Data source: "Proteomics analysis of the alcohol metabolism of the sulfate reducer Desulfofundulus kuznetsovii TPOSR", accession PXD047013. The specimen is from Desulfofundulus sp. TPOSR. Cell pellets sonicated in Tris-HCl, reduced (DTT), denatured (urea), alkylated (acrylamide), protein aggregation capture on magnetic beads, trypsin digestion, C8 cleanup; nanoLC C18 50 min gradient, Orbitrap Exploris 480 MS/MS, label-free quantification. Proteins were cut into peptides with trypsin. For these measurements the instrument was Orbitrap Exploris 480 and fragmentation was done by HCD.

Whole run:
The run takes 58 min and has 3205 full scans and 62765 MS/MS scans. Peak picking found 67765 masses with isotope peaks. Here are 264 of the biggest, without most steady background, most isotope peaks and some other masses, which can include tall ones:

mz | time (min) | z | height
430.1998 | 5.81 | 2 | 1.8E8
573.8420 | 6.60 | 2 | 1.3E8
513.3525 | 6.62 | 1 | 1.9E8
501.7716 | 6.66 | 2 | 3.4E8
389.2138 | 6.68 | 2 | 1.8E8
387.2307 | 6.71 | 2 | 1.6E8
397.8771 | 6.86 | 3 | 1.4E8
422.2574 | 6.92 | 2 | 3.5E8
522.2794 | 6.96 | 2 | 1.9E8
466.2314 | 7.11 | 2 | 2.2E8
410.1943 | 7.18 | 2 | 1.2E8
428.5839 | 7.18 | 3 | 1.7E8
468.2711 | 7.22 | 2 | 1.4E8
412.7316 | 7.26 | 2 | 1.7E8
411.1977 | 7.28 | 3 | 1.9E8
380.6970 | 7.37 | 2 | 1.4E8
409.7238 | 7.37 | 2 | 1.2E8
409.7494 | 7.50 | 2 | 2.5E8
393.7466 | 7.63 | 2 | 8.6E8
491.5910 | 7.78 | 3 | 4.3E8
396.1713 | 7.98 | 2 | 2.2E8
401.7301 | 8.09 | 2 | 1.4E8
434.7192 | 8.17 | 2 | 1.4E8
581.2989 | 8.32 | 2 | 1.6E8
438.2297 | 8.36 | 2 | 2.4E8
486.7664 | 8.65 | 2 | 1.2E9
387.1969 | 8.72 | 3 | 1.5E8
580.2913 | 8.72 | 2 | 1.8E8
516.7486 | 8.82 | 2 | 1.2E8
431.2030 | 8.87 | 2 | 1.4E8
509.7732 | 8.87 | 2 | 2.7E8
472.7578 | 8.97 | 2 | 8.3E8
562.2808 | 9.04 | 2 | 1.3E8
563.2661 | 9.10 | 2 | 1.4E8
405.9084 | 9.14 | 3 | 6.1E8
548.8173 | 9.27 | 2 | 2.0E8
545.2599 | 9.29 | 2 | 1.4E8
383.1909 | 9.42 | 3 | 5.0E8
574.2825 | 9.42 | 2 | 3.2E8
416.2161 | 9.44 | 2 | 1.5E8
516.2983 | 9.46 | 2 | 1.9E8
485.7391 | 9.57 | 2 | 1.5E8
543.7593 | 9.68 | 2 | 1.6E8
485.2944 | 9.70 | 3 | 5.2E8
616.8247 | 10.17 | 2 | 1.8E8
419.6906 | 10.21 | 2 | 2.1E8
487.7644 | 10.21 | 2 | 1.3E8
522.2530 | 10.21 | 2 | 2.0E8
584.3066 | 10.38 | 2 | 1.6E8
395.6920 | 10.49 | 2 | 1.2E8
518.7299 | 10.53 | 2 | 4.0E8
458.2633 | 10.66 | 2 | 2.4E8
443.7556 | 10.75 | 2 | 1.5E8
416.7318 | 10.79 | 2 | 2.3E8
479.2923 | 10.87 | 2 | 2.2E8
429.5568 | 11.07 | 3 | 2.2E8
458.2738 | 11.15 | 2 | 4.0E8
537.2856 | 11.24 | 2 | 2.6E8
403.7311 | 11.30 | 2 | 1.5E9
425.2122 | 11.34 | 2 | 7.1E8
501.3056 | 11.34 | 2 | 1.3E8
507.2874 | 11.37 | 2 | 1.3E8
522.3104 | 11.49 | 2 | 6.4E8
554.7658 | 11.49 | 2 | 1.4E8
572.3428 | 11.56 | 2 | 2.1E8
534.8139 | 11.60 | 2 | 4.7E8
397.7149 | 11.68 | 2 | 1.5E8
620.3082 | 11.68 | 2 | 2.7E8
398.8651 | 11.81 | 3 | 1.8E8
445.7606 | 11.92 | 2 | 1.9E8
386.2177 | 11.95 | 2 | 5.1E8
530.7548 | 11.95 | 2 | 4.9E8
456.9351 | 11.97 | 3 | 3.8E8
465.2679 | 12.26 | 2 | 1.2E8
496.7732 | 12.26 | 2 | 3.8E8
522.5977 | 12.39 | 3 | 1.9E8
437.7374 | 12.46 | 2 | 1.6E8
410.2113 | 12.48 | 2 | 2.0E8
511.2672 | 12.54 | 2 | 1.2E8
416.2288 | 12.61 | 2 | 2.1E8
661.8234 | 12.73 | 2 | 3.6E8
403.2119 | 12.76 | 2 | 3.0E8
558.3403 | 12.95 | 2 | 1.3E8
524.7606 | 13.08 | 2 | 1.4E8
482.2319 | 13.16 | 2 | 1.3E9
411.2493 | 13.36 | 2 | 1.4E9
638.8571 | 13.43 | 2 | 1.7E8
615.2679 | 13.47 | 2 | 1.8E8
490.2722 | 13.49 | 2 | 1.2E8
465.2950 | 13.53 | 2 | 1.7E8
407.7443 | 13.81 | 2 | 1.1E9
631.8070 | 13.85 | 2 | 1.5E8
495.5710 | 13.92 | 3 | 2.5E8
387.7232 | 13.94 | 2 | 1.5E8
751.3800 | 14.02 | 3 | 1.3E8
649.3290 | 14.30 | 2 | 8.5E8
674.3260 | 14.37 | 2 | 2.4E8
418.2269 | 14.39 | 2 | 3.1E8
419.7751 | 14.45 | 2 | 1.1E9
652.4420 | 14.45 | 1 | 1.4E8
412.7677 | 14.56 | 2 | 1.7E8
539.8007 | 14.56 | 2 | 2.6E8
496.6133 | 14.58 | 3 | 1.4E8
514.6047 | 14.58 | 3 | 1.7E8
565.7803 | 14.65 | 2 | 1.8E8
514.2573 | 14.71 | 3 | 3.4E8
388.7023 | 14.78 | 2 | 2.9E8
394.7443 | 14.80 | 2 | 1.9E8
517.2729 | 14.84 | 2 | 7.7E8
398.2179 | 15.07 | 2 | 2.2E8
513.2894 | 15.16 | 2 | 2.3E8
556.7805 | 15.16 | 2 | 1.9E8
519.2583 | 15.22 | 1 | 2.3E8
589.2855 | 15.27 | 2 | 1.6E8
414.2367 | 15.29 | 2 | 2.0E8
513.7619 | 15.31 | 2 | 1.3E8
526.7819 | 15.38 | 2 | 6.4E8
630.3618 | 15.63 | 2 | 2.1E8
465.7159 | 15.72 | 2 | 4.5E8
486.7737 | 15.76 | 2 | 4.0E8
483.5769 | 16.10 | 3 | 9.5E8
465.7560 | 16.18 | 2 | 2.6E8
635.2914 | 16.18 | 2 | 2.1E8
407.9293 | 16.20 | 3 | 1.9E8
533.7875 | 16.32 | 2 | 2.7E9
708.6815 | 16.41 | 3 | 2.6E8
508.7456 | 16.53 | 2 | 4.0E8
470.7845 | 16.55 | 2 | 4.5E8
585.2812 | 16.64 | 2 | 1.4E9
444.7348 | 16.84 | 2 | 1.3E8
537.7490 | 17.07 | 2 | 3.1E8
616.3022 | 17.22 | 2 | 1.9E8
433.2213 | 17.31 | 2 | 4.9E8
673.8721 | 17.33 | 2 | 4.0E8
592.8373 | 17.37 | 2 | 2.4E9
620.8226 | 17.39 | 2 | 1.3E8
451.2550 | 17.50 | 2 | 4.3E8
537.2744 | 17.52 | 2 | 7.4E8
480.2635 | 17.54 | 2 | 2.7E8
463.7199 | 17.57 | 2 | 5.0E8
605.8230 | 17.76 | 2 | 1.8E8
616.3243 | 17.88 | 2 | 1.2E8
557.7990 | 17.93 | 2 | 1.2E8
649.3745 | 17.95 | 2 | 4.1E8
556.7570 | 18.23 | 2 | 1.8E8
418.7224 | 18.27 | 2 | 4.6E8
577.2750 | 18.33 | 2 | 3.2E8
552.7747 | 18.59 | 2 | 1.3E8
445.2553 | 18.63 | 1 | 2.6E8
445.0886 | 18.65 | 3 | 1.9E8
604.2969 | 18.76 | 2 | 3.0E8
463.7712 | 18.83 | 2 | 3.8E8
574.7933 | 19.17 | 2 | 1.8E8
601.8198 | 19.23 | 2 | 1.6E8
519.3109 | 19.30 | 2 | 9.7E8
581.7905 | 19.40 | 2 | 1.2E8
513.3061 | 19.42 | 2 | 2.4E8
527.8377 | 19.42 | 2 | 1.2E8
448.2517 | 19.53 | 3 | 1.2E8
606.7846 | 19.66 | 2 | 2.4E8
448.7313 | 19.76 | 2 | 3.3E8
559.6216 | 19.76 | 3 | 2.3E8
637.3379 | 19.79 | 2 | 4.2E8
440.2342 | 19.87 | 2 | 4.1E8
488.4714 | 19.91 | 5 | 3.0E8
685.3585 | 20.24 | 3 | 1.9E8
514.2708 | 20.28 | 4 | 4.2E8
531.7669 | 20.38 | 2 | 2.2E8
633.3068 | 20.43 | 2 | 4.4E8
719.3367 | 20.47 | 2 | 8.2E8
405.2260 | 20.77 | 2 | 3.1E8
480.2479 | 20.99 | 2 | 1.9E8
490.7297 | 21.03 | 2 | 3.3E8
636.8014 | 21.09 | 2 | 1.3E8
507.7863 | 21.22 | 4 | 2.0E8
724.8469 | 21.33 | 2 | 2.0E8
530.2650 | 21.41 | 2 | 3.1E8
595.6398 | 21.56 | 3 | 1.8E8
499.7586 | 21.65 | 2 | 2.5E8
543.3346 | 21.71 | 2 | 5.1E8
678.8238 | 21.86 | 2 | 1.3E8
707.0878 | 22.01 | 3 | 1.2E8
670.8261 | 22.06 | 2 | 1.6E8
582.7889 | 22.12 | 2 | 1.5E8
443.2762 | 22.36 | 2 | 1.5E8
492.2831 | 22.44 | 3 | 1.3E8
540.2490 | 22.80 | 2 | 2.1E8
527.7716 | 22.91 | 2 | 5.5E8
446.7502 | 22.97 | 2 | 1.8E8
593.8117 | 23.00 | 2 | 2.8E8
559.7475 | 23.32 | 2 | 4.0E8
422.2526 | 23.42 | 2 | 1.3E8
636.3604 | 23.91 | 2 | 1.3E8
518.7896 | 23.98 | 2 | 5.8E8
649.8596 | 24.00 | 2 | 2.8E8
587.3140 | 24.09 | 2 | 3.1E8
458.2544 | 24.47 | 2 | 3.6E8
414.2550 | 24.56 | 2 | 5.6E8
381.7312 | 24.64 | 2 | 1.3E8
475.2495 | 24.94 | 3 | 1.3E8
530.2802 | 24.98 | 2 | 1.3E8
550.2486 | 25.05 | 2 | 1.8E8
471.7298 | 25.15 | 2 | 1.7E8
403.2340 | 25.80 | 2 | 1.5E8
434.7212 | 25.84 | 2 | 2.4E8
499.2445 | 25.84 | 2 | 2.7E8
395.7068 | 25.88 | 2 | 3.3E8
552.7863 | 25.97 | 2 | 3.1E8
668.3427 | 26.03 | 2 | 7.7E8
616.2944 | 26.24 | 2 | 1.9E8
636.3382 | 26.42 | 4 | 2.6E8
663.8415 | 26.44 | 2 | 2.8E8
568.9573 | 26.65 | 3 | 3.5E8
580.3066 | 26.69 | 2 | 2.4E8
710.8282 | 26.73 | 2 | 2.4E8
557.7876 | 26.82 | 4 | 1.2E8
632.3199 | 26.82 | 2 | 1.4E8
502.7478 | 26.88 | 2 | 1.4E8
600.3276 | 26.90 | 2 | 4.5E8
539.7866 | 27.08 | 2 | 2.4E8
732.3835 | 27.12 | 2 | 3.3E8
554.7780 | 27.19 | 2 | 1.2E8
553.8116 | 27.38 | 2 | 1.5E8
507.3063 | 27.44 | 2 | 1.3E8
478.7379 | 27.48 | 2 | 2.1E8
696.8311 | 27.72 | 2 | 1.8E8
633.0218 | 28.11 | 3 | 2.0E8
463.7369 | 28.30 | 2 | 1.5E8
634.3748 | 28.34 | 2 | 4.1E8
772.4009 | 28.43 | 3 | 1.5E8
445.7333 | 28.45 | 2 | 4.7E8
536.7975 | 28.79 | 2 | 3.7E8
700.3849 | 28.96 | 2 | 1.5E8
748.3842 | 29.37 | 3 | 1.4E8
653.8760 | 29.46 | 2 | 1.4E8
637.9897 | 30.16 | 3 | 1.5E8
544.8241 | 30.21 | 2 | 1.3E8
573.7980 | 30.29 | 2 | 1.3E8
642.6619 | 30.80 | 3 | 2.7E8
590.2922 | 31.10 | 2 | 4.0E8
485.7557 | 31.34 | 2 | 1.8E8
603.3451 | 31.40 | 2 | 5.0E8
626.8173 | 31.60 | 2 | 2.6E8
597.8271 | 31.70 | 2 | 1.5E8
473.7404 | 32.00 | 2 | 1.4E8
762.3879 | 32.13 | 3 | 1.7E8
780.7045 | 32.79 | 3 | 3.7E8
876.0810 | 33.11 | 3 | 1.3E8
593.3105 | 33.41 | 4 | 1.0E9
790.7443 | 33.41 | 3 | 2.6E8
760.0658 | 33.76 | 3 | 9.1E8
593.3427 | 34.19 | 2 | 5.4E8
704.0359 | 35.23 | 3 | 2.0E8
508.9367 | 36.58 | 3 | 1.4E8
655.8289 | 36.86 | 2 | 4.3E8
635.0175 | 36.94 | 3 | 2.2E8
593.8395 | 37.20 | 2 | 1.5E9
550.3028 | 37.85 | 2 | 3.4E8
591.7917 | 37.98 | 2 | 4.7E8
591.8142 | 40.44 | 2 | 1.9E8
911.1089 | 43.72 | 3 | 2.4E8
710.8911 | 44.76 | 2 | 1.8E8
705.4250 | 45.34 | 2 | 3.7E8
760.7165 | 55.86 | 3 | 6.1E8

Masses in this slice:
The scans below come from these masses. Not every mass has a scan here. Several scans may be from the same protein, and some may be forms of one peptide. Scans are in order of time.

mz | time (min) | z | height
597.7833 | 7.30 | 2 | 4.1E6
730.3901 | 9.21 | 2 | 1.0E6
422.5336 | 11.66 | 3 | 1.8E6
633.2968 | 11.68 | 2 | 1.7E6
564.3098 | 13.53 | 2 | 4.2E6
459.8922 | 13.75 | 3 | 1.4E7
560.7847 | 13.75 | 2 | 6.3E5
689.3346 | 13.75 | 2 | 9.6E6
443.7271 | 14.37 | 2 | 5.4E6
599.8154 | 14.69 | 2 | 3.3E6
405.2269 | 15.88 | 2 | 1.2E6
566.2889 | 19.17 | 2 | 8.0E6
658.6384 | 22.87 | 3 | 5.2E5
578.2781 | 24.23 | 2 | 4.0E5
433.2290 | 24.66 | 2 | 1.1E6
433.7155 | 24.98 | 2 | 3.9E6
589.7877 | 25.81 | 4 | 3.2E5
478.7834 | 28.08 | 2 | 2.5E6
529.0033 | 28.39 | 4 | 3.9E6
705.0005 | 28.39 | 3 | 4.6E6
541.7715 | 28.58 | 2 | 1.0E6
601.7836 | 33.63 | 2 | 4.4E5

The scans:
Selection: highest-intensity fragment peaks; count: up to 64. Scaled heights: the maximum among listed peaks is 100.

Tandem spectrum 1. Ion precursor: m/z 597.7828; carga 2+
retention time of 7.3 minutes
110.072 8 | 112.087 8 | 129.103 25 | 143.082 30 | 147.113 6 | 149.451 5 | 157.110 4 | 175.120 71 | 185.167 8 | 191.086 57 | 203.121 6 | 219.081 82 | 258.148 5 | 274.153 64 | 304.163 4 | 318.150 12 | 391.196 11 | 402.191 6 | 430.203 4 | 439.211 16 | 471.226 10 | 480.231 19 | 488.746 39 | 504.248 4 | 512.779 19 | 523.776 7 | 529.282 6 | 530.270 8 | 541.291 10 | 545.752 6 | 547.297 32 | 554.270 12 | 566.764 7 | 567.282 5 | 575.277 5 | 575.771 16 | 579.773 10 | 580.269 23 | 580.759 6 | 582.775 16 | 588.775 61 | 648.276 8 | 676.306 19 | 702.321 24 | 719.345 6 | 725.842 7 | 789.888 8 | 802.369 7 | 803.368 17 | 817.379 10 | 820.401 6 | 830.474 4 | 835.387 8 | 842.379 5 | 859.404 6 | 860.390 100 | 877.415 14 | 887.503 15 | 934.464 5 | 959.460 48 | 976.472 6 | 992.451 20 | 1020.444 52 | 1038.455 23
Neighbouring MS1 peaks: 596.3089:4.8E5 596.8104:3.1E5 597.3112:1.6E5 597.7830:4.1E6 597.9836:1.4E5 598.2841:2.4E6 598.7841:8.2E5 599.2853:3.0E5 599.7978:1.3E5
Leading candidate: SMVGTGDRSER (high, 99%)
From: Peptide chain release factor 1 (prfA, A0A1M6HLM1, Desulfofundulus thermosubterraneus)
Annotation: 175.120 y(1) | 304.163 y(2) | 391.196 y(3) | 547.297 y(4) | 719.345 y(6) | 820.401 y(7) | 877.415 y(8) | 439.211 y(8)^2+ | 488.746 y(9)^2+ | 554.270 y(10)^2+ | 219.081 b(2) | 318.150 b(3) | 648.276 b(7) | 1020.444 b(10) | 157.110 y(1)-18 | 529.282 y(4)-18 | 530.270 y(4)-17 | 702.321 y(6)-17 | 803.368 y(7)-17 | 402.191 y(7)-17^2+ | 859.404 y(8)-18 | 860.390 y(8)-17 | 430.203 y(8)-18^2+ | 959.460 y(9)-17 | 480.231 y(9)-17^2+ | 545.752 y(10)-17^2+ | 191.086 a(2) | 992.451 a(10) | 588.775 precursor-18^2+ | 258.148 internal VGT | 112.087 immonium R-17

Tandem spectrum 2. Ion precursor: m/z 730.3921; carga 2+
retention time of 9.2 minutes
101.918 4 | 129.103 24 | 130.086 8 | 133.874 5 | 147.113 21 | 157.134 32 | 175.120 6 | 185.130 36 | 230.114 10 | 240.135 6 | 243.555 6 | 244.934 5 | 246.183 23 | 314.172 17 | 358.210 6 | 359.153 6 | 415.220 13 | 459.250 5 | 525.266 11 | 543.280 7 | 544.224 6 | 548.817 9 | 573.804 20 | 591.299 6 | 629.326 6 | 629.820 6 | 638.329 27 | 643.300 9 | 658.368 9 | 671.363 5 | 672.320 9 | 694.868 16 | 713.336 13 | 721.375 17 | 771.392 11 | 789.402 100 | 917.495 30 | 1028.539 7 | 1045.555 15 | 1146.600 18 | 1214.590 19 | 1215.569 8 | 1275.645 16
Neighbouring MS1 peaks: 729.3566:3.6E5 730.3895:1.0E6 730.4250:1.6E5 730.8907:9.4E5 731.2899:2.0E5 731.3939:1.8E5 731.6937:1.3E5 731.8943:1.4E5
Leading candidate: ALETQKPTSEEVK (high, 99%)
From: histidine kinase (SAMN02745219_00661, A0A1M6CFJ7, Desulfofundulus thermosubterraneus)
Annotation: 147.113 y(1) | 246.183 y(2) | 591.299 y(5) | 789.402 y(7) | 917.495 y(8) | 459.250 y(8)^2+ | 1045.555 y(9) | 1146.600 y(10) | 573.804 y(10)^2+ | 1275.645 y(11) | 638.329 y(11)^2+ | 694.868 y(12)^2+ | 185.130 b(2) | 314.172 b(3) | 415.220 b(4) | 543.280 b(5) | 1214.590 b(11) | 129.103 y(1)-18 | 130.086 y(1)-17 | 771.392 y(7)-18 | 1028.539 y(9)-17 | 629.326 y(11)-18^2+ | 629.820 y(11)-17^2+ | 525.266 b(5)-18 | 157.134 a(2) | 721.375 precursor-18^2+ | 230.114 internal TQ | 358.210 internal TQK | 544.224 internal PTSEE

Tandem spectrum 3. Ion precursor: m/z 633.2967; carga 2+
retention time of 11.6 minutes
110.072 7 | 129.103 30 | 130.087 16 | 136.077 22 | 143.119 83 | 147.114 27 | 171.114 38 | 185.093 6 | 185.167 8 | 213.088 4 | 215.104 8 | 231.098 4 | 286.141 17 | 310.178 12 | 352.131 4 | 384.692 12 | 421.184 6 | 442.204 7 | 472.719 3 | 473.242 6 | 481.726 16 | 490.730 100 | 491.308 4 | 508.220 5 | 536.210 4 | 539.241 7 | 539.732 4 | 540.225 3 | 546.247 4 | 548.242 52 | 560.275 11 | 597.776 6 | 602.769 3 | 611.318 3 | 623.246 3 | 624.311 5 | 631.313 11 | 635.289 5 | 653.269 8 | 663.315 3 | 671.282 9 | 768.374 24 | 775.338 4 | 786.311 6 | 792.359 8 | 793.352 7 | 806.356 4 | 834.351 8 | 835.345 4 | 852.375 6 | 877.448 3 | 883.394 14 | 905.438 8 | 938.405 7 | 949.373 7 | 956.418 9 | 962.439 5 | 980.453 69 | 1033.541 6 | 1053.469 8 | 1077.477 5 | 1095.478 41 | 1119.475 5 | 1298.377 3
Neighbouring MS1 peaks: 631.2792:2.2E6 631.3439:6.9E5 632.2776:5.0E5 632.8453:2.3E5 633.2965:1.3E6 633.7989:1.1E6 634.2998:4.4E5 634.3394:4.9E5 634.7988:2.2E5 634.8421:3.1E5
Leading candidate: AVDPDHASYYK (high, 99%)
From: Zinc transport system substrate-binding protein (SAMN02745219_02043, A0A1M6HM04, Desulfofundulus thermosubterraneus)
Annotation: 147.114 y(1) | 310.178 y(2) | 473.242 y(3) | 560.275 y(4) | 631.313 y(5) | 768.374 y(6) | 384.692 y(6)^2+ | 883.394 y(7) | 442.204 y(7)^2+ | 980.453 y(8) | 490.730 y(8)^2+ | 1095.478 y(9) | 548.242 y(9)^2+ | 597.776 y(10)^2+ | 171.114 b(2) | 286.141 b(3) | 635.289 b(6) | 793.352 b(8) | 956.418 b(9) | 1119.475 b(10) | 129.103 y(1)-18 | 130.087 y(1)-17 | 962.439 y(8)-18 | 481.726 y(8)-18^2+ | 1077.477 y(9)-18 | 539.241 y(9)-18^2+ | 539.732 y(9)-17^2+ | 775.338 b(8)-18 | 938.405 b(9)-18 | 143.119 a(2) | 185.093 internal DP-28 | 213.088 internal DP | 215.104 internal VD | 421.184 internal PDHA | 508.220 internal PDHAS | 671.282 internal PDHASY | 110.072 immonium H | 136.077 immonium Y

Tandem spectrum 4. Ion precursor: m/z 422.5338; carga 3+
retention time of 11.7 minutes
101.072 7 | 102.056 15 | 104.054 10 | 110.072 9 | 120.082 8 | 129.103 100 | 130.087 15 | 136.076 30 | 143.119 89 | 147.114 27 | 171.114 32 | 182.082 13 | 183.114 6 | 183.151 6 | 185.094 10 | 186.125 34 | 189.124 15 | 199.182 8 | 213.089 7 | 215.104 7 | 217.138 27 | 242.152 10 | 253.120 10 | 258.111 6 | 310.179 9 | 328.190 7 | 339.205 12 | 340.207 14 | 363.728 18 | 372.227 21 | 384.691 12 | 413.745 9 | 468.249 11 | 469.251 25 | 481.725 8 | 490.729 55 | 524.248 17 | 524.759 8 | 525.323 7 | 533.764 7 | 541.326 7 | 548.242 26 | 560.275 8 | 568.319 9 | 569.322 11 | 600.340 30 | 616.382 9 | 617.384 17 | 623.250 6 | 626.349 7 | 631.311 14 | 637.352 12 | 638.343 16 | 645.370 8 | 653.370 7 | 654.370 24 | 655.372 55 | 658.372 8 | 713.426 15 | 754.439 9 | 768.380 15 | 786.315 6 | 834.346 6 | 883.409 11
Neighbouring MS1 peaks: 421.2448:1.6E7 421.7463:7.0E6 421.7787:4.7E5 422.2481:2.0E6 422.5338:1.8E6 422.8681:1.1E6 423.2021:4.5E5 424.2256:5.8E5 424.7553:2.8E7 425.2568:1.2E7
The same neutral mass as scan 3, in a different charge state and at about the same time. The peaks in common include that scan's y(2), y(4), y(5), y(6), y(6)^2+, y(7), y(8)^2+ and y(9)^2+.
Leading candidate: AVDPDHASYYK (high, 99%)
From: Zinc transport system substrate-binding protein (SAMN02745219_02043, A0A1M6HM04, Desulfofundulus thermosubterraneus)
Annotation: 147.114 y(1) | 310.179 y(2) | 560.275 y(4) | 631.311 y(5) | 768.380 y(6) | 384.691 y(6)^2+ | 883.409 y(7) | 490.729 y(8)^2+ | 548.242 y(9)^2+ | 171.114 b(2) | 129.103 y(1)-18 | 130.087 y(1)-17 | 481.725 y(8)-18^2+ | 143.119 a(2) | 110.072 immonium H | 136.076 immonium Y

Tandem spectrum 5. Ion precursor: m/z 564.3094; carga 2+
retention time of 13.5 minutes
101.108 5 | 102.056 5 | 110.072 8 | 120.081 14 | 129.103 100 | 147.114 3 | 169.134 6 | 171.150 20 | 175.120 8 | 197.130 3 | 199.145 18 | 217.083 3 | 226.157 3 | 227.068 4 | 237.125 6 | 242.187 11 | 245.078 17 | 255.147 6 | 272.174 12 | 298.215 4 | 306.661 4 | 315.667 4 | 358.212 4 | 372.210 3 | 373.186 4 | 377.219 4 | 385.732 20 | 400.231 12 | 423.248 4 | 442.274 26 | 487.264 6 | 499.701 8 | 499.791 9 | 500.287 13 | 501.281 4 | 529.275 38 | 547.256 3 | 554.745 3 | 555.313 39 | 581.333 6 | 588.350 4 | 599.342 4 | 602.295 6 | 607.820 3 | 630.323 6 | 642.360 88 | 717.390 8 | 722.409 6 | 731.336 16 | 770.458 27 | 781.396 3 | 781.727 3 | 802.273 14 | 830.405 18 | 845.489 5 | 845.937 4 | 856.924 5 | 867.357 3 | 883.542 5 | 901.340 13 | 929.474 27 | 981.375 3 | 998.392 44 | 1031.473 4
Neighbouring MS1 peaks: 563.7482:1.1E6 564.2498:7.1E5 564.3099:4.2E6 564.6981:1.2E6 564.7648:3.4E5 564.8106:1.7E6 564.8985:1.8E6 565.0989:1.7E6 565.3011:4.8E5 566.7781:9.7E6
Leading candidate: EDLKLEQPR (high, 99%)
From: Large ribosomal subunit protein uL4 (rplD, A0A1M6G7V7, Desulfofundulus thermosubterraneus)
Annotation: 175.120 y(1) | 272.174 y(2) | 400.231 y(3) | 529.275 y(4) | 642.360 y(5) | 770.458 y(6) | 385.732 y(6)^2+ | 883.542 y(7) | 442.274 y(7)^2+ | 499.791 y(8)^2+ | 245.078 b(2) | 599.342 b(5) | 255.147 y(2)-17 | 377.219 y(6)-17^2+ | 227.068 b(2)-18 | 581.333 b(5)-18 | 102.056 a(1) | 217.083 a(2) | 101.108 immonium K

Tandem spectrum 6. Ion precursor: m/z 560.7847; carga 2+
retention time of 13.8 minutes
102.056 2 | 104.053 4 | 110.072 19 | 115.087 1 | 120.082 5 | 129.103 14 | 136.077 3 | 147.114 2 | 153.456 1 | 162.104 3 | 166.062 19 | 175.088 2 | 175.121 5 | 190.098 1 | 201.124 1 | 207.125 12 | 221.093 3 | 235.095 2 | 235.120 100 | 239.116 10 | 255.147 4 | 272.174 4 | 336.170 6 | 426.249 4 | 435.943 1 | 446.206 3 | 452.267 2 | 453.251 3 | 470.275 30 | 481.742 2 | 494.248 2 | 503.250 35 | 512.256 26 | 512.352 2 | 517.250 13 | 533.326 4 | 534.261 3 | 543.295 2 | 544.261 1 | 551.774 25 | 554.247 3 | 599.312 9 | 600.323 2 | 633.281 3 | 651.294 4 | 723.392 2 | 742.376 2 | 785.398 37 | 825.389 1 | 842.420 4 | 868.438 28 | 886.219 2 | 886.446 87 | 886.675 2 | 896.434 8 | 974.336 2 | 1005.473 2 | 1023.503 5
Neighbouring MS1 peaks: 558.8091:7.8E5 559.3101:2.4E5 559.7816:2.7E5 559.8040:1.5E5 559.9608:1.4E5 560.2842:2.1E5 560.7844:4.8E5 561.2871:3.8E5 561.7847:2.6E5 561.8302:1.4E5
Leading candidate: PHTWEPTPR (high, 99%)
From: Zinc transport system substrate-binding protein (SAMN02745219_02043, A0A1M6HM04, Desulfofundulus thermosubterraneus)
Annotation: 175.121 y(1) | 272.174 y(2) | 470.275 y(4) | 599.312 y(5) | 785.398 y(6) | 886.446 y(7) | 1023.503 y(8) | 512.256 y(8)^2+ | 235.120 b(2) | 336.170 b(3) | 651.294 b(5) | 255.147 y(2)-17 | 452.267 y(4)-18 | 453.251 y(4)-17 | 868.438 y(7)-18 | 503.250 y(8)-18^2+ | 633.281 b(5)-18 | 207.125 a(2) | 551.774 precursor-18^2+ | 239.116 internal HT | 102.056 immonium E | 110.072 immonium H

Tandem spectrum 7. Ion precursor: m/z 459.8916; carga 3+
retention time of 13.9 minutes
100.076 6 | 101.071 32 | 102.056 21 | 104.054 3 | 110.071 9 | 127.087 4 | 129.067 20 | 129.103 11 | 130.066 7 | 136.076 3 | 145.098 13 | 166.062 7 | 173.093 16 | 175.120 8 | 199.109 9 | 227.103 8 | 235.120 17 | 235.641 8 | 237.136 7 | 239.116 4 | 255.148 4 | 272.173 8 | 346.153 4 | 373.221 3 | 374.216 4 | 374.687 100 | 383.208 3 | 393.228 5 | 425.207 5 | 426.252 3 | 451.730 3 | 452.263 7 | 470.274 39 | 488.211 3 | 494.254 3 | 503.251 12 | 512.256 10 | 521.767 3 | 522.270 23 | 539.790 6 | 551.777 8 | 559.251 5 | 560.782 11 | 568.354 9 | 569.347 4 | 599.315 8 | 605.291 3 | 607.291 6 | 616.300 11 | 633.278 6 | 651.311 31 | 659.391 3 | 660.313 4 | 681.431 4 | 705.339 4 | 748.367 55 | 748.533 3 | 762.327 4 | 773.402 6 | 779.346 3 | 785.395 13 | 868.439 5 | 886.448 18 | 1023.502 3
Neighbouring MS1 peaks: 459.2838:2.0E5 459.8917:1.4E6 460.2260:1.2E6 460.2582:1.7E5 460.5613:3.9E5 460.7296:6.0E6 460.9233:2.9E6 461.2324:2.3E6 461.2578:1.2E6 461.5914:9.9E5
Relative to scan 6, the neutral mass is about 257.10 Da heavier. The two peak together, so the shorter may have broken off the longer in the ion source. Shared peaks include that scan's y(1), y(2), y(4), y(5), y(6), y(7), y(8) and y(8)^2+.
Leading candidate: GAEPHTWEPTPR (high, 99%)
From: Zinc transport system substrate-binding protein (SAMN02745219_02043, A0A1M6HM04, Desulfofundulus thermosubterraneus)
Annotation: 175.120 y(1) | 272.173 y(2) | 373.221 y(3) | 470.274 y(4) | 235.641 y(4)^2+ | 599.315 y(5) | 785.395 y(6) | 886.448 y(7) | 1023.502 y(8) | 512.256 y(8)^2+ | 560.782 y(9)^2+ | 129.067 b(2) | 779.346 b(7) | 255.148 y(2)-17 | 452.263 y(4)-18 | 868.439 y(7)-18 | 503.251 y(8)-18^2+ | 551.777 y(9)-18^2+ | 616.300 y(10)-18^2+ | 101.071 a(2) | 425.207 internal EPTP | 102.056 immonium E | 110.071 immonium H

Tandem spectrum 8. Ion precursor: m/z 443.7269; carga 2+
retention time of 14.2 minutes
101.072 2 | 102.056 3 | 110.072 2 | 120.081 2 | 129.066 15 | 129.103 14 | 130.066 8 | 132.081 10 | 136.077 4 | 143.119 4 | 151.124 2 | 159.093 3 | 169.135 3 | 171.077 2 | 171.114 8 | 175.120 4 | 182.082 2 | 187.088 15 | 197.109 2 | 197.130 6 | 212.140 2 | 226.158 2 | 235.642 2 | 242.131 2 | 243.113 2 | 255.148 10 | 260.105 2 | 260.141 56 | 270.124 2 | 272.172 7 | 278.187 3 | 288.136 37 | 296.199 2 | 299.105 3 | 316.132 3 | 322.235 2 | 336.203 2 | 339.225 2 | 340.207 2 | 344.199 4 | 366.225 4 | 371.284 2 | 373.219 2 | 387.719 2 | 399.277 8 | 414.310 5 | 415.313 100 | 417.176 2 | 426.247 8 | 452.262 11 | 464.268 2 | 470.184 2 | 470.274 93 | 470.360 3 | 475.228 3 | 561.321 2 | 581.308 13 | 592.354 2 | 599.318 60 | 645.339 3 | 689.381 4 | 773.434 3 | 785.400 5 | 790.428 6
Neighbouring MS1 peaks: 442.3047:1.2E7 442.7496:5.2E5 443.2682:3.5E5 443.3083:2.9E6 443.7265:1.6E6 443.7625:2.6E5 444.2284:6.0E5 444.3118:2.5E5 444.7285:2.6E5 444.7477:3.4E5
Compared with scan 6, this peptide measures about 234.12 Da lighter. The peaks in common include scan 6's y(1), y(2), y(4), y(5) and y(6). Moved by the same mass: scan 6's b(5) to 417.176 (b(3) here).
Leading candidate: TWEPTPR (high, 99%)
From: Zinc transport system substrate-binding protein (SAMN02745219_02043, A0A1M6HM04, Desulfofundulus thermosubterraneus)
Annotation: 175.120 y(1) | 272.172 y(2) | 373.219 y(3) | 470.274 y(4) | 235.642 y(4)^2+ | 599.318 y(5) | 785.400 y(6) | 288.136 b(2) | 417.176 b(3) | 255.148 y(2)-17 | 452.262 y(4)-18 | 581.308 y(5)-18 | 270.124 b(2)-18 | 260.141 a(2) | 316.132 internal WE | 102.056 immonium E | 159.093 immonium W

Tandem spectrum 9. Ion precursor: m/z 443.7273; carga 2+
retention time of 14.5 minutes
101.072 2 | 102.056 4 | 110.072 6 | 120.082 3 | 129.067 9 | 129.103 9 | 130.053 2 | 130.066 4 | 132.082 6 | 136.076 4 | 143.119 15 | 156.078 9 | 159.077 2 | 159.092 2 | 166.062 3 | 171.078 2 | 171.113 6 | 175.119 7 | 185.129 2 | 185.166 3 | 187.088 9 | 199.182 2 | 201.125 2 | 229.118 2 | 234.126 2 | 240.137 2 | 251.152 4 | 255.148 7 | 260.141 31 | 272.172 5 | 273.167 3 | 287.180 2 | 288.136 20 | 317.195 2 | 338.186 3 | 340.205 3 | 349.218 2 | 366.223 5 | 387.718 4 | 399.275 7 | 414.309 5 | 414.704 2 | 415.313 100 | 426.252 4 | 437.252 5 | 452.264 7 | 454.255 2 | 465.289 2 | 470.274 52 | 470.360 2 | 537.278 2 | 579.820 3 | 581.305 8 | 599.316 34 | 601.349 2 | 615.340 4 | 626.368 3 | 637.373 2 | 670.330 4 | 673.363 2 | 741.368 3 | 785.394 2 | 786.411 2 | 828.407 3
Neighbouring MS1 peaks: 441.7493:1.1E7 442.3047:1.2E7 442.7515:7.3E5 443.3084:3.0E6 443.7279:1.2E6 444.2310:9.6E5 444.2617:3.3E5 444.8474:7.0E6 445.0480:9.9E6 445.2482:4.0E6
Same precursor as scan 8 and at about the same time. Shared peaks include that scan's b(2), y(1), y(2), y(4), y(5) and y(6).
Leading candidate: TWEPTPR (high, 98%)
From: Zinc transport system substrate-binding protein (SAMN02745219_02043, A0A1M6HM04, Desulfofundulus thermosubterraneus)
Annotation: 175.119 y(1) | 272.172 y(2) | 470.274 y(4) | 599.316 y(5) | 785.394 y(6) | 288.136 b(2) | 255.148 y(2)-17 | 452.264 y(4)-18 | 581.305 y(5)-18 | 260.141 a(2) | 102.056 immonium E | 159.092 immonium W

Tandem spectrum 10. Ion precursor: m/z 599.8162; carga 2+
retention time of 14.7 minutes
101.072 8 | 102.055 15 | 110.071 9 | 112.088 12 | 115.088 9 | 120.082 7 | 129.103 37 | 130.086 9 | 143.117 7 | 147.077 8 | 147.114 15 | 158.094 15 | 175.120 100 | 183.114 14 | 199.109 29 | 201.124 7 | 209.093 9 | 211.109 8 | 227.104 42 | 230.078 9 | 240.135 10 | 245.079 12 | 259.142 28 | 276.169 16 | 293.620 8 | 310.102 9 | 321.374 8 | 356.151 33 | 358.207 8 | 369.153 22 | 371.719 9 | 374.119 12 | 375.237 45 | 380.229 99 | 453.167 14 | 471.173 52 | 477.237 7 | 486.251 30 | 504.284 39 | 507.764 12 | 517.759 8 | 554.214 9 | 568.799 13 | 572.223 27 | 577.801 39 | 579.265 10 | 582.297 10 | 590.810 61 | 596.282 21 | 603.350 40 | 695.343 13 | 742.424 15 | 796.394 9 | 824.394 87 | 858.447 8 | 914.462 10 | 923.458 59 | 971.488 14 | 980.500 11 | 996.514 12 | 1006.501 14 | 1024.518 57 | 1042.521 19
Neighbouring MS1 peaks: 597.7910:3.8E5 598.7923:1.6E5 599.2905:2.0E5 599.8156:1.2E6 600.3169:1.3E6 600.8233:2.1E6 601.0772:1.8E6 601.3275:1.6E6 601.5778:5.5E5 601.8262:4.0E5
Leading candidate: [-17.0265]-QVGGDRVEVTR (high, 99%)
From: Zinc transport system substrate-binding protein (SAMN02745219_02043, A0A1M6HM04, Desulfofundulus thermosubterraneus)
Annotation: 175.120 y(1) | 276.169 y(2) | 375.237 y(3) | 504.284 y(4) | 603.350 y(5) | 380.229 y(6)^2+ | 211.109 b(2) | 596.282 b(6) | 824.394 b(8) | 923.458 b(9) | 1024.518 b(10) | 158.094 y(1)-17 | 259.142 y(2)-17 | 358.207 y(3)-17 | 742.424 y(6)-17 | 371.719 y(6)-17^2+ | 971.488 y(9)-17 | 486.251 y(9)-17^2+ | 1006.501 b(10)-18 | 183.114 a(2) | 240.135 a(3) | 796.394 a(8) | 996.514 a(10) | 590.810 precursor-18^2+ | 201.124 internal VT | 230.078 internal GGD | 101.072 immonium Q | 102.055 immonium E | 112.088 immonium R-17

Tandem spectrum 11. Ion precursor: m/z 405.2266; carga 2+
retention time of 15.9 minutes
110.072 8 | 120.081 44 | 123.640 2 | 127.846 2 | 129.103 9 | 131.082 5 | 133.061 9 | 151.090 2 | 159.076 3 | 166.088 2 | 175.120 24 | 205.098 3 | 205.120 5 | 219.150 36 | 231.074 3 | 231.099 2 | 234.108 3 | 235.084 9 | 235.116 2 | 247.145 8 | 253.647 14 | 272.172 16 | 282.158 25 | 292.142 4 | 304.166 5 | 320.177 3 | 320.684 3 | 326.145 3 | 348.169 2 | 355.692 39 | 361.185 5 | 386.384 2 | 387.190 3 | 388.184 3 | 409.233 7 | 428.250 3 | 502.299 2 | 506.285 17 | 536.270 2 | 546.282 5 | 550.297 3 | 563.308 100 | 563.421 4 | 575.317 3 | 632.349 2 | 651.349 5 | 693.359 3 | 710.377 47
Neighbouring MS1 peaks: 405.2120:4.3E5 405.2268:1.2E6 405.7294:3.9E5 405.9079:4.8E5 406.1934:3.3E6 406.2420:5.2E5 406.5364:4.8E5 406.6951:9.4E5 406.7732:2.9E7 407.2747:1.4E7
Leading candidate: VFGPHPR (high, 99%)
From: Large ribosomal subunit protein uL4 (rplD, A0A1M6G7V7, Desulfofundulus thermosubterraneus)
Annotation: 175.120 y(1) | 272.172 y(2) | 409.233 y(3) | 506.285 y(4) | 253.647 y(4)^2+ | 563.308 y(5) | 282.158 y(5)^2+ | 710.377 y(6) | 355.692 y(6)^2+ | 247.145 b(2) | 304.166 b(3) | 546.282 y(5)-17 | 219.150 a(2) | 205.098 internal FG | 292.142 internal GPH | 110.072 immonium H | 120.081 immonium F

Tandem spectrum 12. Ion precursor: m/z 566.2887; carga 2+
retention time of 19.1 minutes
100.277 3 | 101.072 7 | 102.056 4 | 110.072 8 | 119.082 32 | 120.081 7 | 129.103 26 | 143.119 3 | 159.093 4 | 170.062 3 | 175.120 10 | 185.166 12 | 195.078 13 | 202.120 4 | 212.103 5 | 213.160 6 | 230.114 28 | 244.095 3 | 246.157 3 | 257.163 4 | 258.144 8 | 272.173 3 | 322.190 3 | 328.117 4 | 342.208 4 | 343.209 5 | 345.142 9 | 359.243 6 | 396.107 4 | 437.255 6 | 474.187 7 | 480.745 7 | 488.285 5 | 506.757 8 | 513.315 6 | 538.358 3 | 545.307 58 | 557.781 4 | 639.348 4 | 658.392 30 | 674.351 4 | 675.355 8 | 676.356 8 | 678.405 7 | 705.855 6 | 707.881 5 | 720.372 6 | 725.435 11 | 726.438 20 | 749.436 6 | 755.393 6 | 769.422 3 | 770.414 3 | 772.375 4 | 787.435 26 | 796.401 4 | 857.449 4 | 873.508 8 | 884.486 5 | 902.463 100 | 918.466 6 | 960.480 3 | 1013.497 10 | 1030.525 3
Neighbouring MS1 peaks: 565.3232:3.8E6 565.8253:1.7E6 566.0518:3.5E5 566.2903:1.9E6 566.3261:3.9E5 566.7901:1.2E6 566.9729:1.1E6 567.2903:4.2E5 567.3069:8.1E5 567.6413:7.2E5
Leading candidate: TQDEIGELAR (high, 99%)
From: histidine kinase (SAMN02745219_00661, A0A1M6CFJ7, Desulfofundulus thermosubterraneus)
Annotation: 175.120 y(1) | 246.157 y(2) | 359.243 y(3) | 488.285 y(4) | 545.307 y(5) | 658.392 y(6) | 787.435 y(7) | 902.463 y(8) | 1030.525 y(9) | 230.114 b(2) | 345.142 b(3) | 474.187 b(4) | 769.422 y(7)-18 | 770.414 y(7)-17 | 1013.497 y(9)-17 | 506.757 y(9)-18^2+ | 212.103 b(2)-18 | 328.117 b(3)-17 | 202.120 a(2) | 557.781 precursor-17^2+ | 244.095 internal QD | 101.072 immonium Q | 102.056 immonium E

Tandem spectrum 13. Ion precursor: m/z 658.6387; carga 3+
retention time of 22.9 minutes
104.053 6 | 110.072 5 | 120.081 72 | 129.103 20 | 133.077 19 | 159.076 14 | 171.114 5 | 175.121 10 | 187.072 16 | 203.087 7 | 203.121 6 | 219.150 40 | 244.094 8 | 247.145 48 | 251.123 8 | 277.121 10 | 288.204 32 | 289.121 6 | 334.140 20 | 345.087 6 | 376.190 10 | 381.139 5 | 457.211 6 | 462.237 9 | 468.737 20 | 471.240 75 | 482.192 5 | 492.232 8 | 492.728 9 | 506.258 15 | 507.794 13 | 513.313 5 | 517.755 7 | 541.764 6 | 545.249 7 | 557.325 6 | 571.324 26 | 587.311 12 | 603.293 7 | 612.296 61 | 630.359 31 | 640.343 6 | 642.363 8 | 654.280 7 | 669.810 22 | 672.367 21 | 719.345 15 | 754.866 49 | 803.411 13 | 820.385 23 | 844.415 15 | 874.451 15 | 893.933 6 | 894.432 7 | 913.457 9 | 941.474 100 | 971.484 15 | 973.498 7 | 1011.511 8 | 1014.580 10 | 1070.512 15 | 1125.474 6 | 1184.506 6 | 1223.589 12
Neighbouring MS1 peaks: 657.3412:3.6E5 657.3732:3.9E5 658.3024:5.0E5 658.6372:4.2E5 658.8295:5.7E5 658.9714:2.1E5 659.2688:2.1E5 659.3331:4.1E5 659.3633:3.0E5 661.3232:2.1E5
Leading candidate: DAFMAVDPDHASYYKSR isolated at M+1 (high, 99%)
From: Zinc transport system substrate-binding protein (SAMN02745219_02043, A0A1M6HM04, Desulfofundulus thermosubterraneus)
Annotation: 175.121 y(1) | 803.411 y(6) | 874.451 y(7) | 1011.511 y(8) | 506.258 y(8)^2+ | 1223.589 y(10) | 612.296 y(10)^2+ | 669.810 y(11)^2+ | 719.345 y(12)^2+ | 754.866 y(13)^2+ | 820.385 y(14)^2+ | 893.933 y(15)^2+ | 187.072 b(2) | 334.140 b(3) | 603.293 y(10)-18^2+ | 159.076 a(2) | 104.053 immonium M | 110.072 immonium H | 120.081 immonium F | 894.432 y(15)^2+ M+1

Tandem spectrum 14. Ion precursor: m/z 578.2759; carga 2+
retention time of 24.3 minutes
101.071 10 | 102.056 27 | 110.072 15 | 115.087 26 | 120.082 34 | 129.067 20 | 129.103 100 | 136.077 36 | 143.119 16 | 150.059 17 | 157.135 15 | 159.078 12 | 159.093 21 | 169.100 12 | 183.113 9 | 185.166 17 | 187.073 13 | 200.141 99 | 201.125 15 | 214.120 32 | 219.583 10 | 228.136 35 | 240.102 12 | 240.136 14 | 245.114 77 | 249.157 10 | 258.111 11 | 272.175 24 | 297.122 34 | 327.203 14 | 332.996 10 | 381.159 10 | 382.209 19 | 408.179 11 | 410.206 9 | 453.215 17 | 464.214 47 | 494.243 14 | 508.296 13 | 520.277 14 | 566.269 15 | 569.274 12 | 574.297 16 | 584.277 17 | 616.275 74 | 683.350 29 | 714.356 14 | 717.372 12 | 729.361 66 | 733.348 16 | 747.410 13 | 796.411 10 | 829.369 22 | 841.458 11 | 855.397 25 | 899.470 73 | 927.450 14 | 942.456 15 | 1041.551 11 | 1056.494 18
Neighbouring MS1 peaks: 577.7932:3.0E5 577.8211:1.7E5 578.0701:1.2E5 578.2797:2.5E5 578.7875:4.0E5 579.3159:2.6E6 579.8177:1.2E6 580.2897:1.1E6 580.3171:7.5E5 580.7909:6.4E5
Leading candidate: none found

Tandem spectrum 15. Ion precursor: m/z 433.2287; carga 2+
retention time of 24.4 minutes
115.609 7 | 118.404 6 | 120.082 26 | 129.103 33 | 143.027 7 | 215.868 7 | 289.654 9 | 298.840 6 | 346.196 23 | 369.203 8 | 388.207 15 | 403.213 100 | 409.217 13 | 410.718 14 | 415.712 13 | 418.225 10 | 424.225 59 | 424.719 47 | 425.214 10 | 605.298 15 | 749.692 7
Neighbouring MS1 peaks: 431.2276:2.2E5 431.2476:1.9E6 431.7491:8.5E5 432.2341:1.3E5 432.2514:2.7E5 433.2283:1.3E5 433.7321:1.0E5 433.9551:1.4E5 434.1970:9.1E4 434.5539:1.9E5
Leading candidate: no confident match

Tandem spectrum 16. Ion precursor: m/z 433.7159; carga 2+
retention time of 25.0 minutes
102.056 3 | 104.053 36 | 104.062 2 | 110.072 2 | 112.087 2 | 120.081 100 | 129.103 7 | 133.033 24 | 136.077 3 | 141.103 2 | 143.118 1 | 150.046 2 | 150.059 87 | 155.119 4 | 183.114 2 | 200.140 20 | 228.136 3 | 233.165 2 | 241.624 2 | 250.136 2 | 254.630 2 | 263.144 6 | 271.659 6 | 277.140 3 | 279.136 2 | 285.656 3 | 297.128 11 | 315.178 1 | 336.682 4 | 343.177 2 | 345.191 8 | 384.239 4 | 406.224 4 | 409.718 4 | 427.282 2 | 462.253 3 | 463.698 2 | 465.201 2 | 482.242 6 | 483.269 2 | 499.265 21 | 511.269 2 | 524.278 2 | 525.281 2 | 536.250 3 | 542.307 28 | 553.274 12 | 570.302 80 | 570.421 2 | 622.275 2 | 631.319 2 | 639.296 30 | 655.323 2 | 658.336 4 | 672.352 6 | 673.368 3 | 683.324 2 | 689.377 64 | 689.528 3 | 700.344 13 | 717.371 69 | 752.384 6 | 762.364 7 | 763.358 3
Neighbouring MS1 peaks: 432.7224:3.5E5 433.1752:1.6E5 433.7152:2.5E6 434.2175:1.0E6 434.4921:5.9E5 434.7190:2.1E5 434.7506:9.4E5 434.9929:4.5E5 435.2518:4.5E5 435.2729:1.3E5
Leading candidate: NIRDAFM (high, 98%)
From: Zinc transport system substrate-binding protein (SAMN02745219_02043, A0A1M6HM04, Desulfofundulus thermosubterraneus)
Annotation: 150.059 y(1) | 297.128 y(2) | 639.296 y(5) | 752.384 y(6) | 228.136 b(2) | 384.239 b(3) | 499.265 b(4) | 250.136 b(4)^2+ | 570.302 b(5) | 285.656 b(5)^2+ | 717.371 b(6) | 622.275 y(5)-17 | 482.242 b(4)-17 | 241.624 b(4)-17^2+ | 553.274 b(5)-17 | 277.140 b(5)-17^2+ | 700.344 b(6)-17 | 200.140 a(2) | 542.307 a(5) | 689.377 a(6) | 343.177 internal RDA | 104.053 immonium M | 112.087 immonium R-17 | 120.081 immonium F

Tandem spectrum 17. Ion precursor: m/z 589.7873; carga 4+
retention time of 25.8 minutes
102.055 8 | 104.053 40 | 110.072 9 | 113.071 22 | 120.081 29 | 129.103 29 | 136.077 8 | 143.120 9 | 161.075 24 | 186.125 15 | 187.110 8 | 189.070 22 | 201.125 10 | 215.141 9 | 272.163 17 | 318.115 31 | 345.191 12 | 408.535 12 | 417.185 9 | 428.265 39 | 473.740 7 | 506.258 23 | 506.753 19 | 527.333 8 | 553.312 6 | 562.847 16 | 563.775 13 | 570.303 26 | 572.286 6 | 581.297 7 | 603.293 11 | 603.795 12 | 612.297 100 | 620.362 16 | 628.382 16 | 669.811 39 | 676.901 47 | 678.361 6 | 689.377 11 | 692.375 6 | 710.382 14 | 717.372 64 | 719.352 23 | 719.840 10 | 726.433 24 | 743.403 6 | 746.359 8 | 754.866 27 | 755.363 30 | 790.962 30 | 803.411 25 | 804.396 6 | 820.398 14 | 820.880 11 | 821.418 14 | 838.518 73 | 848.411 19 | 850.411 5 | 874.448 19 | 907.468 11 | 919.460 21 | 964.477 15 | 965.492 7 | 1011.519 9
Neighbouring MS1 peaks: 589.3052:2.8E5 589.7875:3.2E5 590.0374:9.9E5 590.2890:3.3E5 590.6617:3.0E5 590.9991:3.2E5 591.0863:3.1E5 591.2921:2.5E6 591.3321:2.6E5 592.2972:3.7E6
Leading candidate: NIRDAFMAVDPDHASYYKSR (high, 99%)
From: Zinc transport system substrate-binding protein (SAMN02745219_02043, A0A1M6HM04, Desulfofundulus thermosubterraneus)
Annotation: 553.312 y(4) | 803.411 y(6) | 874.448 y(7) | 1011.519 y(8) | 506.258 y(8)^2+ | 563.775 y(9)^2+ | 612.297 y(10)^2+ | 408.535 y(10)^3+ | 669.811 y(11)^2+ | 719.352 y(12)^2+ | 754.866 y(13)^2+ | 820.398 y(14)^2+ | 570.303 b(5) | 717.372 b(6) | 848.411 b(7) | 919.460 b(8) | 820.880 b(15)^2+ | 603.293 y(10)-18^2+ | 603.795 y(10)-17^2+ | 746.359 y(13)-17^2+ | 689.377 a(6) | 104.053 immonium M | 110.072 immonium H | 120.081 immonium F | 136.077 immonium Y | 755.363 y(13)^2+ M+1
Looks chimeric with: GMEVIDTGKPITVPVGR [z=3] - 189.070 b(2) | 318.115 b(3) | 417.185 b(4) | 428.265 y(4) | 527.333 y(5) | 628.382 y(6) | 838.518 y(8)

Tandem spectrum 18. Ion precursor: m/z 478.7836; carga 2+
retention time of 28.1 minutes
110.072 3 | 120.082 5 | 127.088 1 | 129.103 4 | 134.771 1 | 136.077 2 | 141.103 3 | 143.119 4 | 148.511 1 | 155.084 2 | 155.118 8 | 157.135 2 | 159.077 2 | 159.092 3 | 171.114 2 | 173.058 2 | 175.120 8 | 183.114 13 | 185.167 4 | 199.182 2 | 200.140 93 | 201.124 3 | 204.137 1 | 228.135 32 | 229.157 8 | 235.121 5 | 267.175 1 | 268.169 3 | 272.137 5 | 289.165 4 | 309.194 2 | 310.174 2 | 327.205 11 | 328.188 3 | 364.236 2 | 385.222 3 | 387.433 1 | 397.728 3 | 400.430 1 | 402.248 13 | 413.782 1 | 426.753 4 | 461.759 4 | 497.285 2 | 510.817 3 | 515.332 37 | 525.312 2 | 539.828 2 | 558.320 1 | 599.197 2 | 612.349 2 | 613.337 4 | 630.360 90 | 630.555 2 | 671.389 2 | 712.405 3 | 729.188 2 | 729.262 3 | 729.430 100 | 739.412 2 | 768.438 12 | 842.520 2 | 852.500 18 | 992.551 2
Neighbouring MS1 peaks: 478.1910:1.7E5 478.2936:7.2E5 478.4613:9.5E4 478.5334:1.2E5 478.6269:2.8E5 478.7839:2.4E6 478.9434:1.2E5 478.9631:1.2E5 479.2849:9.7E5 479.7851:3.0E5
Leading candidate: NLVDIINR (high, 99%)
From: histidine kinase (SAMN02745219_00661, A0A1M6CFJ7, Desulfofundulus thermosubterraneus)
Annotation: 175.120 y(1) | 289.165 y(2) | 402.248 y(3) | 515.332 y(4) | 630.360 y(5) | 729.430 y(6) | 842.520 y(7) | 228.135 b(2) | 327.205 b(3) | 272.137 y(2)-17 | 385.222 y(3)-17 | 612.349 y(5)-18 | 613.337 y(5)-17 | 712.405 y(6)-17 | 309.194 b(3)-18 | 310.174 b(3)-17 | 200.140 a(2) | 328.188 internal LVD

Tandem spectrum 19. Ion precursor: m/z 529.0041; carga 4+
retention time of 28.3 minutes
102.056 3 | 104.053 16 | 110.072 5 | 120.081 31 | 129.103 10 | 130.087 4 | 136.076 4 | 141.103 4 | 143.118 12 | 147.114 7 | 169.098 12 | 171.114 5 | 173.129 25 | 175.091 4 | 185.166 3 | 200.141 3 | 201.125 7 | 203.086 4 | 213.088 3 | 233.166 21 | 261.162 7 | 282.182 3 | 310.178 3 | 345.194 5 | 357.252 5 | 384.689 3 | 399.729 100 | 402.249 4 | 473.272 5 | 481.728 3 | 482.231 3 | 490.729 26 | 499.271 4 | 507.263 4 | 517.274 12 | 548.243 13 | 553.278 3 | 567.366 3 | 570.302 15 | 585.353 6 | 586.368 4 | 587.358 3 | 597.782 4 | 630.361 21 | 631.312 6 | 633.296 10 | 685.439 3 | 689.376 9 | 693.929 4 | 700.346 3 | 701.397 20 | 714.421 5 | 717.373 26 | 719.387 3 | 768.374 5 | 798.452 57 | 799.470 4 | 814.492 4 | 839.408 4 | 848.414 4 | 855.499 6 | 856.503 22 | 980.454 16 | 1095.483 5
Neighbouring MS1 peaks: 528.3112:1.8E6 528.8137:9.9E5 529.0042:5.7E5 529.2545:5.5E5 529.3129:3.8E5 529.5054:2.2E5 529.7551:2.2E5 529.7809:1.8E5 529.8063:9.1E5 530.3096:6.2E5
Relative to scan 17, the neutral mass is about 243.13 Da lighter. Shared peaks include scan 17's b(5), b(6) and b(7). Moved by the same mass, divided by the ion's charge: that scan's y(4) to 310.178 (y(2) here), y(7) to 631.312 (y(5) here), y(8) to 768.374 (y(6) here), y(8)^2+ to 384.689 (y(6)^2+ here), y(10)^2+ to 490.729 (y(8)^2+ here).
Leading candidate: NIRDAFMAVDPDHASYYK (high, 99%)
From: Zinc transport system substrate-binding protein (SAMN02745219_02043, A0A1M6HM04, Desulfofundulus thermosubterraneus)
Annotation: 147.114 y(1) | 310.178 y(2) | 631.312 y(5) | 768.374 y(6) | 384.689 y(6)^2+ | 980.454 y(8) | 490.729 y(8)^2+ | 1095.483 y(9) | 548.243 y(9)^2+ | 597.782 y(10)^2+ | 633.296 y(11)^2+ | 499.271 b(4) | 570.302 b(5) | 717.373 b(6) | 848.414 b(7) | 129.103 y(1)-18 | 130.087 y(1)-17 | 481.728 y(8)-18^2+ | 553.278 b(5)-17 | 700.346 b(6)-17 | 200.141 a(2) | 689.376 a(6) | 104.053 immonium M | 110.072 immonium H | 120.081 immonium F | 136.076 immonium Y | 482.231 y(8)-18^2+ M+1

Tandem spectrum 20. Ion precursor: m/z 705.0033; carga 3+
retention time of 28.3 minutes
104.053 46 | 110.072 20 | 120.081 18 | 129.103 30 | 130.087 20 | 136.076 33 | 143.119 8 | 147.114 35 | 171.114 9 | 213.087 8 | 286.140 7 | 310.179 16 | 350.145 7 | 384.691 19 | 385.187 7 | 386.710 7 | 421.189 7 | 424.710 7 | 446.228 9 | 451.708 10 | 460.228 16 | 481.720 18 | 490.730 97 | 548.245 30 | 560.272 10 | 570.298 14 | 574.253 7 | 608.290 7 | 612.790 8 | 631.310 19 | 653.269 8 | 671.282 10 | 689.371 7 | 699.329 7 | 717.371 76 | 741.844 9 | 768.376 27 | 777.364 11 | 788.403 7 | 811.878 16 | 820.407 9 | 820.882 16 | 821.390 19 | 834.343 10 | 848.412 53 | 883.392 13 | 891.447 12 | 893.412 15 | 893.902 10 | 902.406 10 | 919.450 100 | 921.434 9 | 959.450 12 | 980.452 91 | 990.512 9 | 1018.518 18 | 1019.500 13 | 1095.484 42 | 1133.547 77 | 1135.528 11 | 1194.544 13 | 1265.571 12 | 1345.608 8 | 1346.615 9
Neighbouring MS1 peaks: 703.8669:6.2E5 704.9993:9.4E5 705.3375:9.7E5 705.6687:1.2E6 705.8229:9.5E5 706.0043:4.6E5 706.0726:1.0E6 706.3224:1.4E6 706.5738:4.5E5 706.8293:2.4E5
Same neutral mass as scan 19, in a different charge state and at about the same time. The peaks in common include scan 19's y(2), y(5), y(6), y(6)^2+, y(8), y(8)^2+, y(9) and y(9)^2+.
Leading candidate: NIRDAFMAVDPDHASYYK (high, 99%)
From: Zinc transport system substrate-binding protein (SAMN02745219_02043, A0A1M6HM04, Desulfofundulus thermosubterraneus)
Annotation: 147.114 y(1) | 310.179 y(2) | 560.272 y(4) | 631.310 y(5) | 768.376 y(6) | 384.691 y(6)^2+ | 883.392 y(7) | 980.452 y(8) | 490.730 y(8)^2+ | 1095.484 y(9) | 548.245 y(9)^2+ | 1194.544 y(10) | 1265.571 y(11) | 570.298 b(5) | 717.371 b(6) | 848.412 b(7) | 424.710 b(7)^2+ | 919.450 b(8) | 460.228 b(8)^2+ | 1018.518 b(9) | 1133.547 b(10) | 741.844 b(13)^2+ | 777.364 b(14)^2+ | 820.882 b(15)^2+ | 902.406 b(16)^2+ | 129.103 y(1)-18 | 130.087 y(1)-17 | 481.720 y(8)-18^2+ | 451.708 b(8)-17^2+ | 811.878 b(15)-18^2+ | 893.412 b(16)-18^2+ | 893.902 b(16)-17^2+ | 689.371 a(6) | 699.329 precursor-17^3+ | 143.119 internal AV-28 | 171.114 internal AV | 213.087 internal DP | 286.140 internal AVD | 350.145 internal PDH | 671.282 internal PDHASY | 104.053 immonium M | 110.072 immonium H | 120.081 immonium F | 136.076 immonium Y | 821.390 b(15)^2+ M+1

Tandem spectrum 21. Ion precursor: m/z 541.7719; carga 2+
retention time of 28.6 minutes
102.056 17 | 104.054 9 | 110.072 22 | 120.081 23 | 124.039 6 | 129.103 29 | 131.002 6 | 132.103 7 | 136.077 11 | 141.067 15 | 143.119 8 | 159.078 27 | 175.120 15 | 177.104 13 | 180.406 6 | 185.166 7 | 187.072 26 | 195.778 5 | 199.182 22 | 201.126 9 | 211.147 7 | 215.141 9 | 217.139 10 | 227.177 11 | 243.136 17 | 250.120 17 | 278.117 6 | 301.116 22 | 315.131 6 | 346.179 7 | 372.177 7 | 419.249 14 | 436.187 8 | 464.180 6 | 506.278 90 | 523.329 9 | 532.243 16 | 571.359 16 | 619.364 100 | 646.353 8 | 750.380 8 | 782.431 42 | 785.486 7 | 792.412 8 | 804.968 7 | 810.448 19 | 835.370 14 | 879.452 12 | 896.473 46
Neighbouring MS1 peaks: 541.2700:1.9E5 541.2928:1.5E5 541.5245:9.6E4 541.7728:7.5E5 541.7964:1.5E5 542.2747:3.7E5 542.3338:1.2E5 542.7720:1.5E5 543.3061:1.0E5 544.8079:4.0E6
Leading candidate: GENYLSIMR (high, 99%)
From: Zinc transport system substrate-binding protein (SAMN02745219_02043, A0A1M6HM04, Desulfofundulus thermosubterraneus)
Annotation: 175.120 y(1) | 419.249 y(3) | 506.278 y(4) | 619.364 y(5) | 782.431 y(6) | 896.473 y(7) | 187.072 b(2) | 301.116 b(3) | 464.180 b(4) | 879.452 y(7)-17 | 159.078 a(2) | 436.187 a(4) | 201.126 internal LS | 250.120 internal NY-28 | 278.117 internal NY | 102.056 immonium E | 104.054 immonium M | 136.077 immonium Y

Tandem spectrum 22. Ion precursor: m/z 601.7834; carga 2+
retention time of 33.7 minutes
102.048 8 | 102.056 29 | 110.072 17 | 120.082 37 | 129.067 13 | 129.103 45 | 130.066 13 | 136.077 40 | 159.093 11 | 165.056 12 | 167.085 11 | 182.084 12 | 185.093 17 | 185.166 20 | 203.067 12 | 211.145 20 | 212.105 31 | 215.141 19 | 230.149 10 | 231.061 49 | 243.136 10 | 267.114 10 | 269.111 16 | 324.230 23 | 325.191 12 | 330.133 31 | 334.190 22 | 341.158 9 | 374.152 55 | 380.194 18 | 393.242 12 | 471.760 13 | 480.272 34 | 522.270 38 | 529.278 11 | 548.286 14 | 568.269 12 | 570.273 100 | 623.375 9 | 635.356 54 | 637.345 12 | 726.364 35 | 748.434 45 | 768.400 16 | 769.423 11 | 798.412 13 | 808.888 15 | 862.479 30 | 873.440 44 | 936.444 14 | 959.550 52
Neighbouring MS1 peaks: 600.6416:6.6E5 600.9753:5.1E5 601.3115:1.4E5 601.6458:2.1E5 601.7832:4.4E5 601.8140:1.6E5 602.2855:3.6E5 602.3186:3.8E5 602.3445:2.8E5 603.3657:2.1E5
Leading candidate: DDVFGVPVHMS (high, 99%)
From: Large ribosomal subunit protein uL4 (rplD, A0A1M6G7V7, Desulfofundulus thermosubterraneus)
Annotation: 374.152 y(3) | 570.273 y(5) | 726.364 y(7) | 873.440 y(8) | 231.061 b(2) | 330.133 b(3) | 203.067 a(2) | 334.190 internal PVH | 110.072 immonium H | 120.082 immonium F

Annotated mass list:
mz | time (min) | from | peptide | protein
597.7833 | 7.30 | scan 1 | SMVGTGDRSER | prfA
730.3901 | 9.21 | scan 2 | ALETQKPTSEEVK | histidine kinase (A0A1M6CFJ7)
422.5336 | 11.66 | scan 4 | AVDPDHASYYK | Zinc transport system substrate-binding protein (A0A1M6HM04)
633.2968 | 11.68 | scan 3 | AVDPDHASYYK | Zinc transport system substrate-binding protein (A0A1M6HM04)
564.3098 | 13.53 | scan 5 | EDLKLEQPR | rplD
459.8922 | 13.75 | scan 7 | GAEPHTWEPTPR | Zinc transport system substrate-binding protein (A0A1M6HM04)
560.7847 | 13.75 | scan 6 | PHTWEPTPR | Zinc transport system substrate-binding protein (A0A1M6HM04)
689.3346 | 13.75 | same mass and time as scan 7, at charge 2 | GAEPHTWEPTPR | Zinc transport system substrate-binding protein (A0A1M6HM04)
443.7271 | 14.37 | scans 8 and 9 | TWEPTPR | Zinc transport system substrate-binding protein (A0A1M6HM04)
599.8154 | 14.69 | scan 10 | [-17.0265]-QVGGDRVEVTR | Zinc transport system substrate-binding protein (A0A1M6HM04)
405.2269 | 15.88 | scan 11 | VFGPHPR | rplD
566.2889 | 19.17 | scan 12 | TQDEIGELAR | histidine kinase (A0A1M6CFJ7)
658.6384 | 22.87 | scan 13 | DAFMAVDPDHASYYKSR isolated at M+1 | Zinc transport system substrate-binding protein (A0A1M6HM04)
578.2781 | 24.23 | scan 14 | no label | -
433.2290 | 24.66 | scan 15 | no label | -
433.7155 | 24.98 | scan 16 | NIRDAFM | Zinc transport system substrate-binding protein (A0A1M6HM04)
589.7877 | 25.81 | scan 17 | NIRDAFMAVDPDHASYYKSR | Zinc transport system substrate-binding protein (A0A1M6HM04)
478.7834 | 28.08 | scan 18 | NLVDIINR | histidine kinase (A0A1M6CFJ7)
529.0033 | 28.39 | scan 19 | NIRDAFMAVDPDHASYYK | Zinc transport system substrate-binding protein (A0A1M6HM04)
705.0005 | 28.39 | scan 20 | NIRDAFMAVDPDHASYYK | Zinc transport system substrate-binding protein (A0A1M6HM04)
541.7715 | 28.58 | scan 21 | GENYLSIMR | Zinc transport system substrate-binding protein (A0A1M6HM04)
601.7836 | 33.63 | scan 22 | DDVFGVPVHMS | rplD

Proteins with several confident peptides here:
- Scans 2, 12 and 18: 3 peptides of histidine kinase (SAMN02745219_00661, A0A1M6CFJ7, Desulfofundulus thermosubterraneus). These scans cover residues 87-96, 178-190 and 311-318 of its 463 residues.
- Scans 3, 4, 6, 7, 8, 9, 10, 13, 16, 17, 19, 20 and 21: 10 peptides of Zinc transport system substrate-binding protein (SAMN02745219_02043, A0A1M6HM04, Desulfofundulus thermosubterraneus). These scans cover residues 50-60, 65-76, 161-180 and 296-304 of its 318 residues.
- Scans 5, 11 and 22: 3 peptides of Large ribosomal subunit protein uL4 (rplD, A0A1M6G7V7, Desulfofundulus thermosubterraneus). These scans cover residues 21-31, 89-95 and 127-135 of its 208 residues.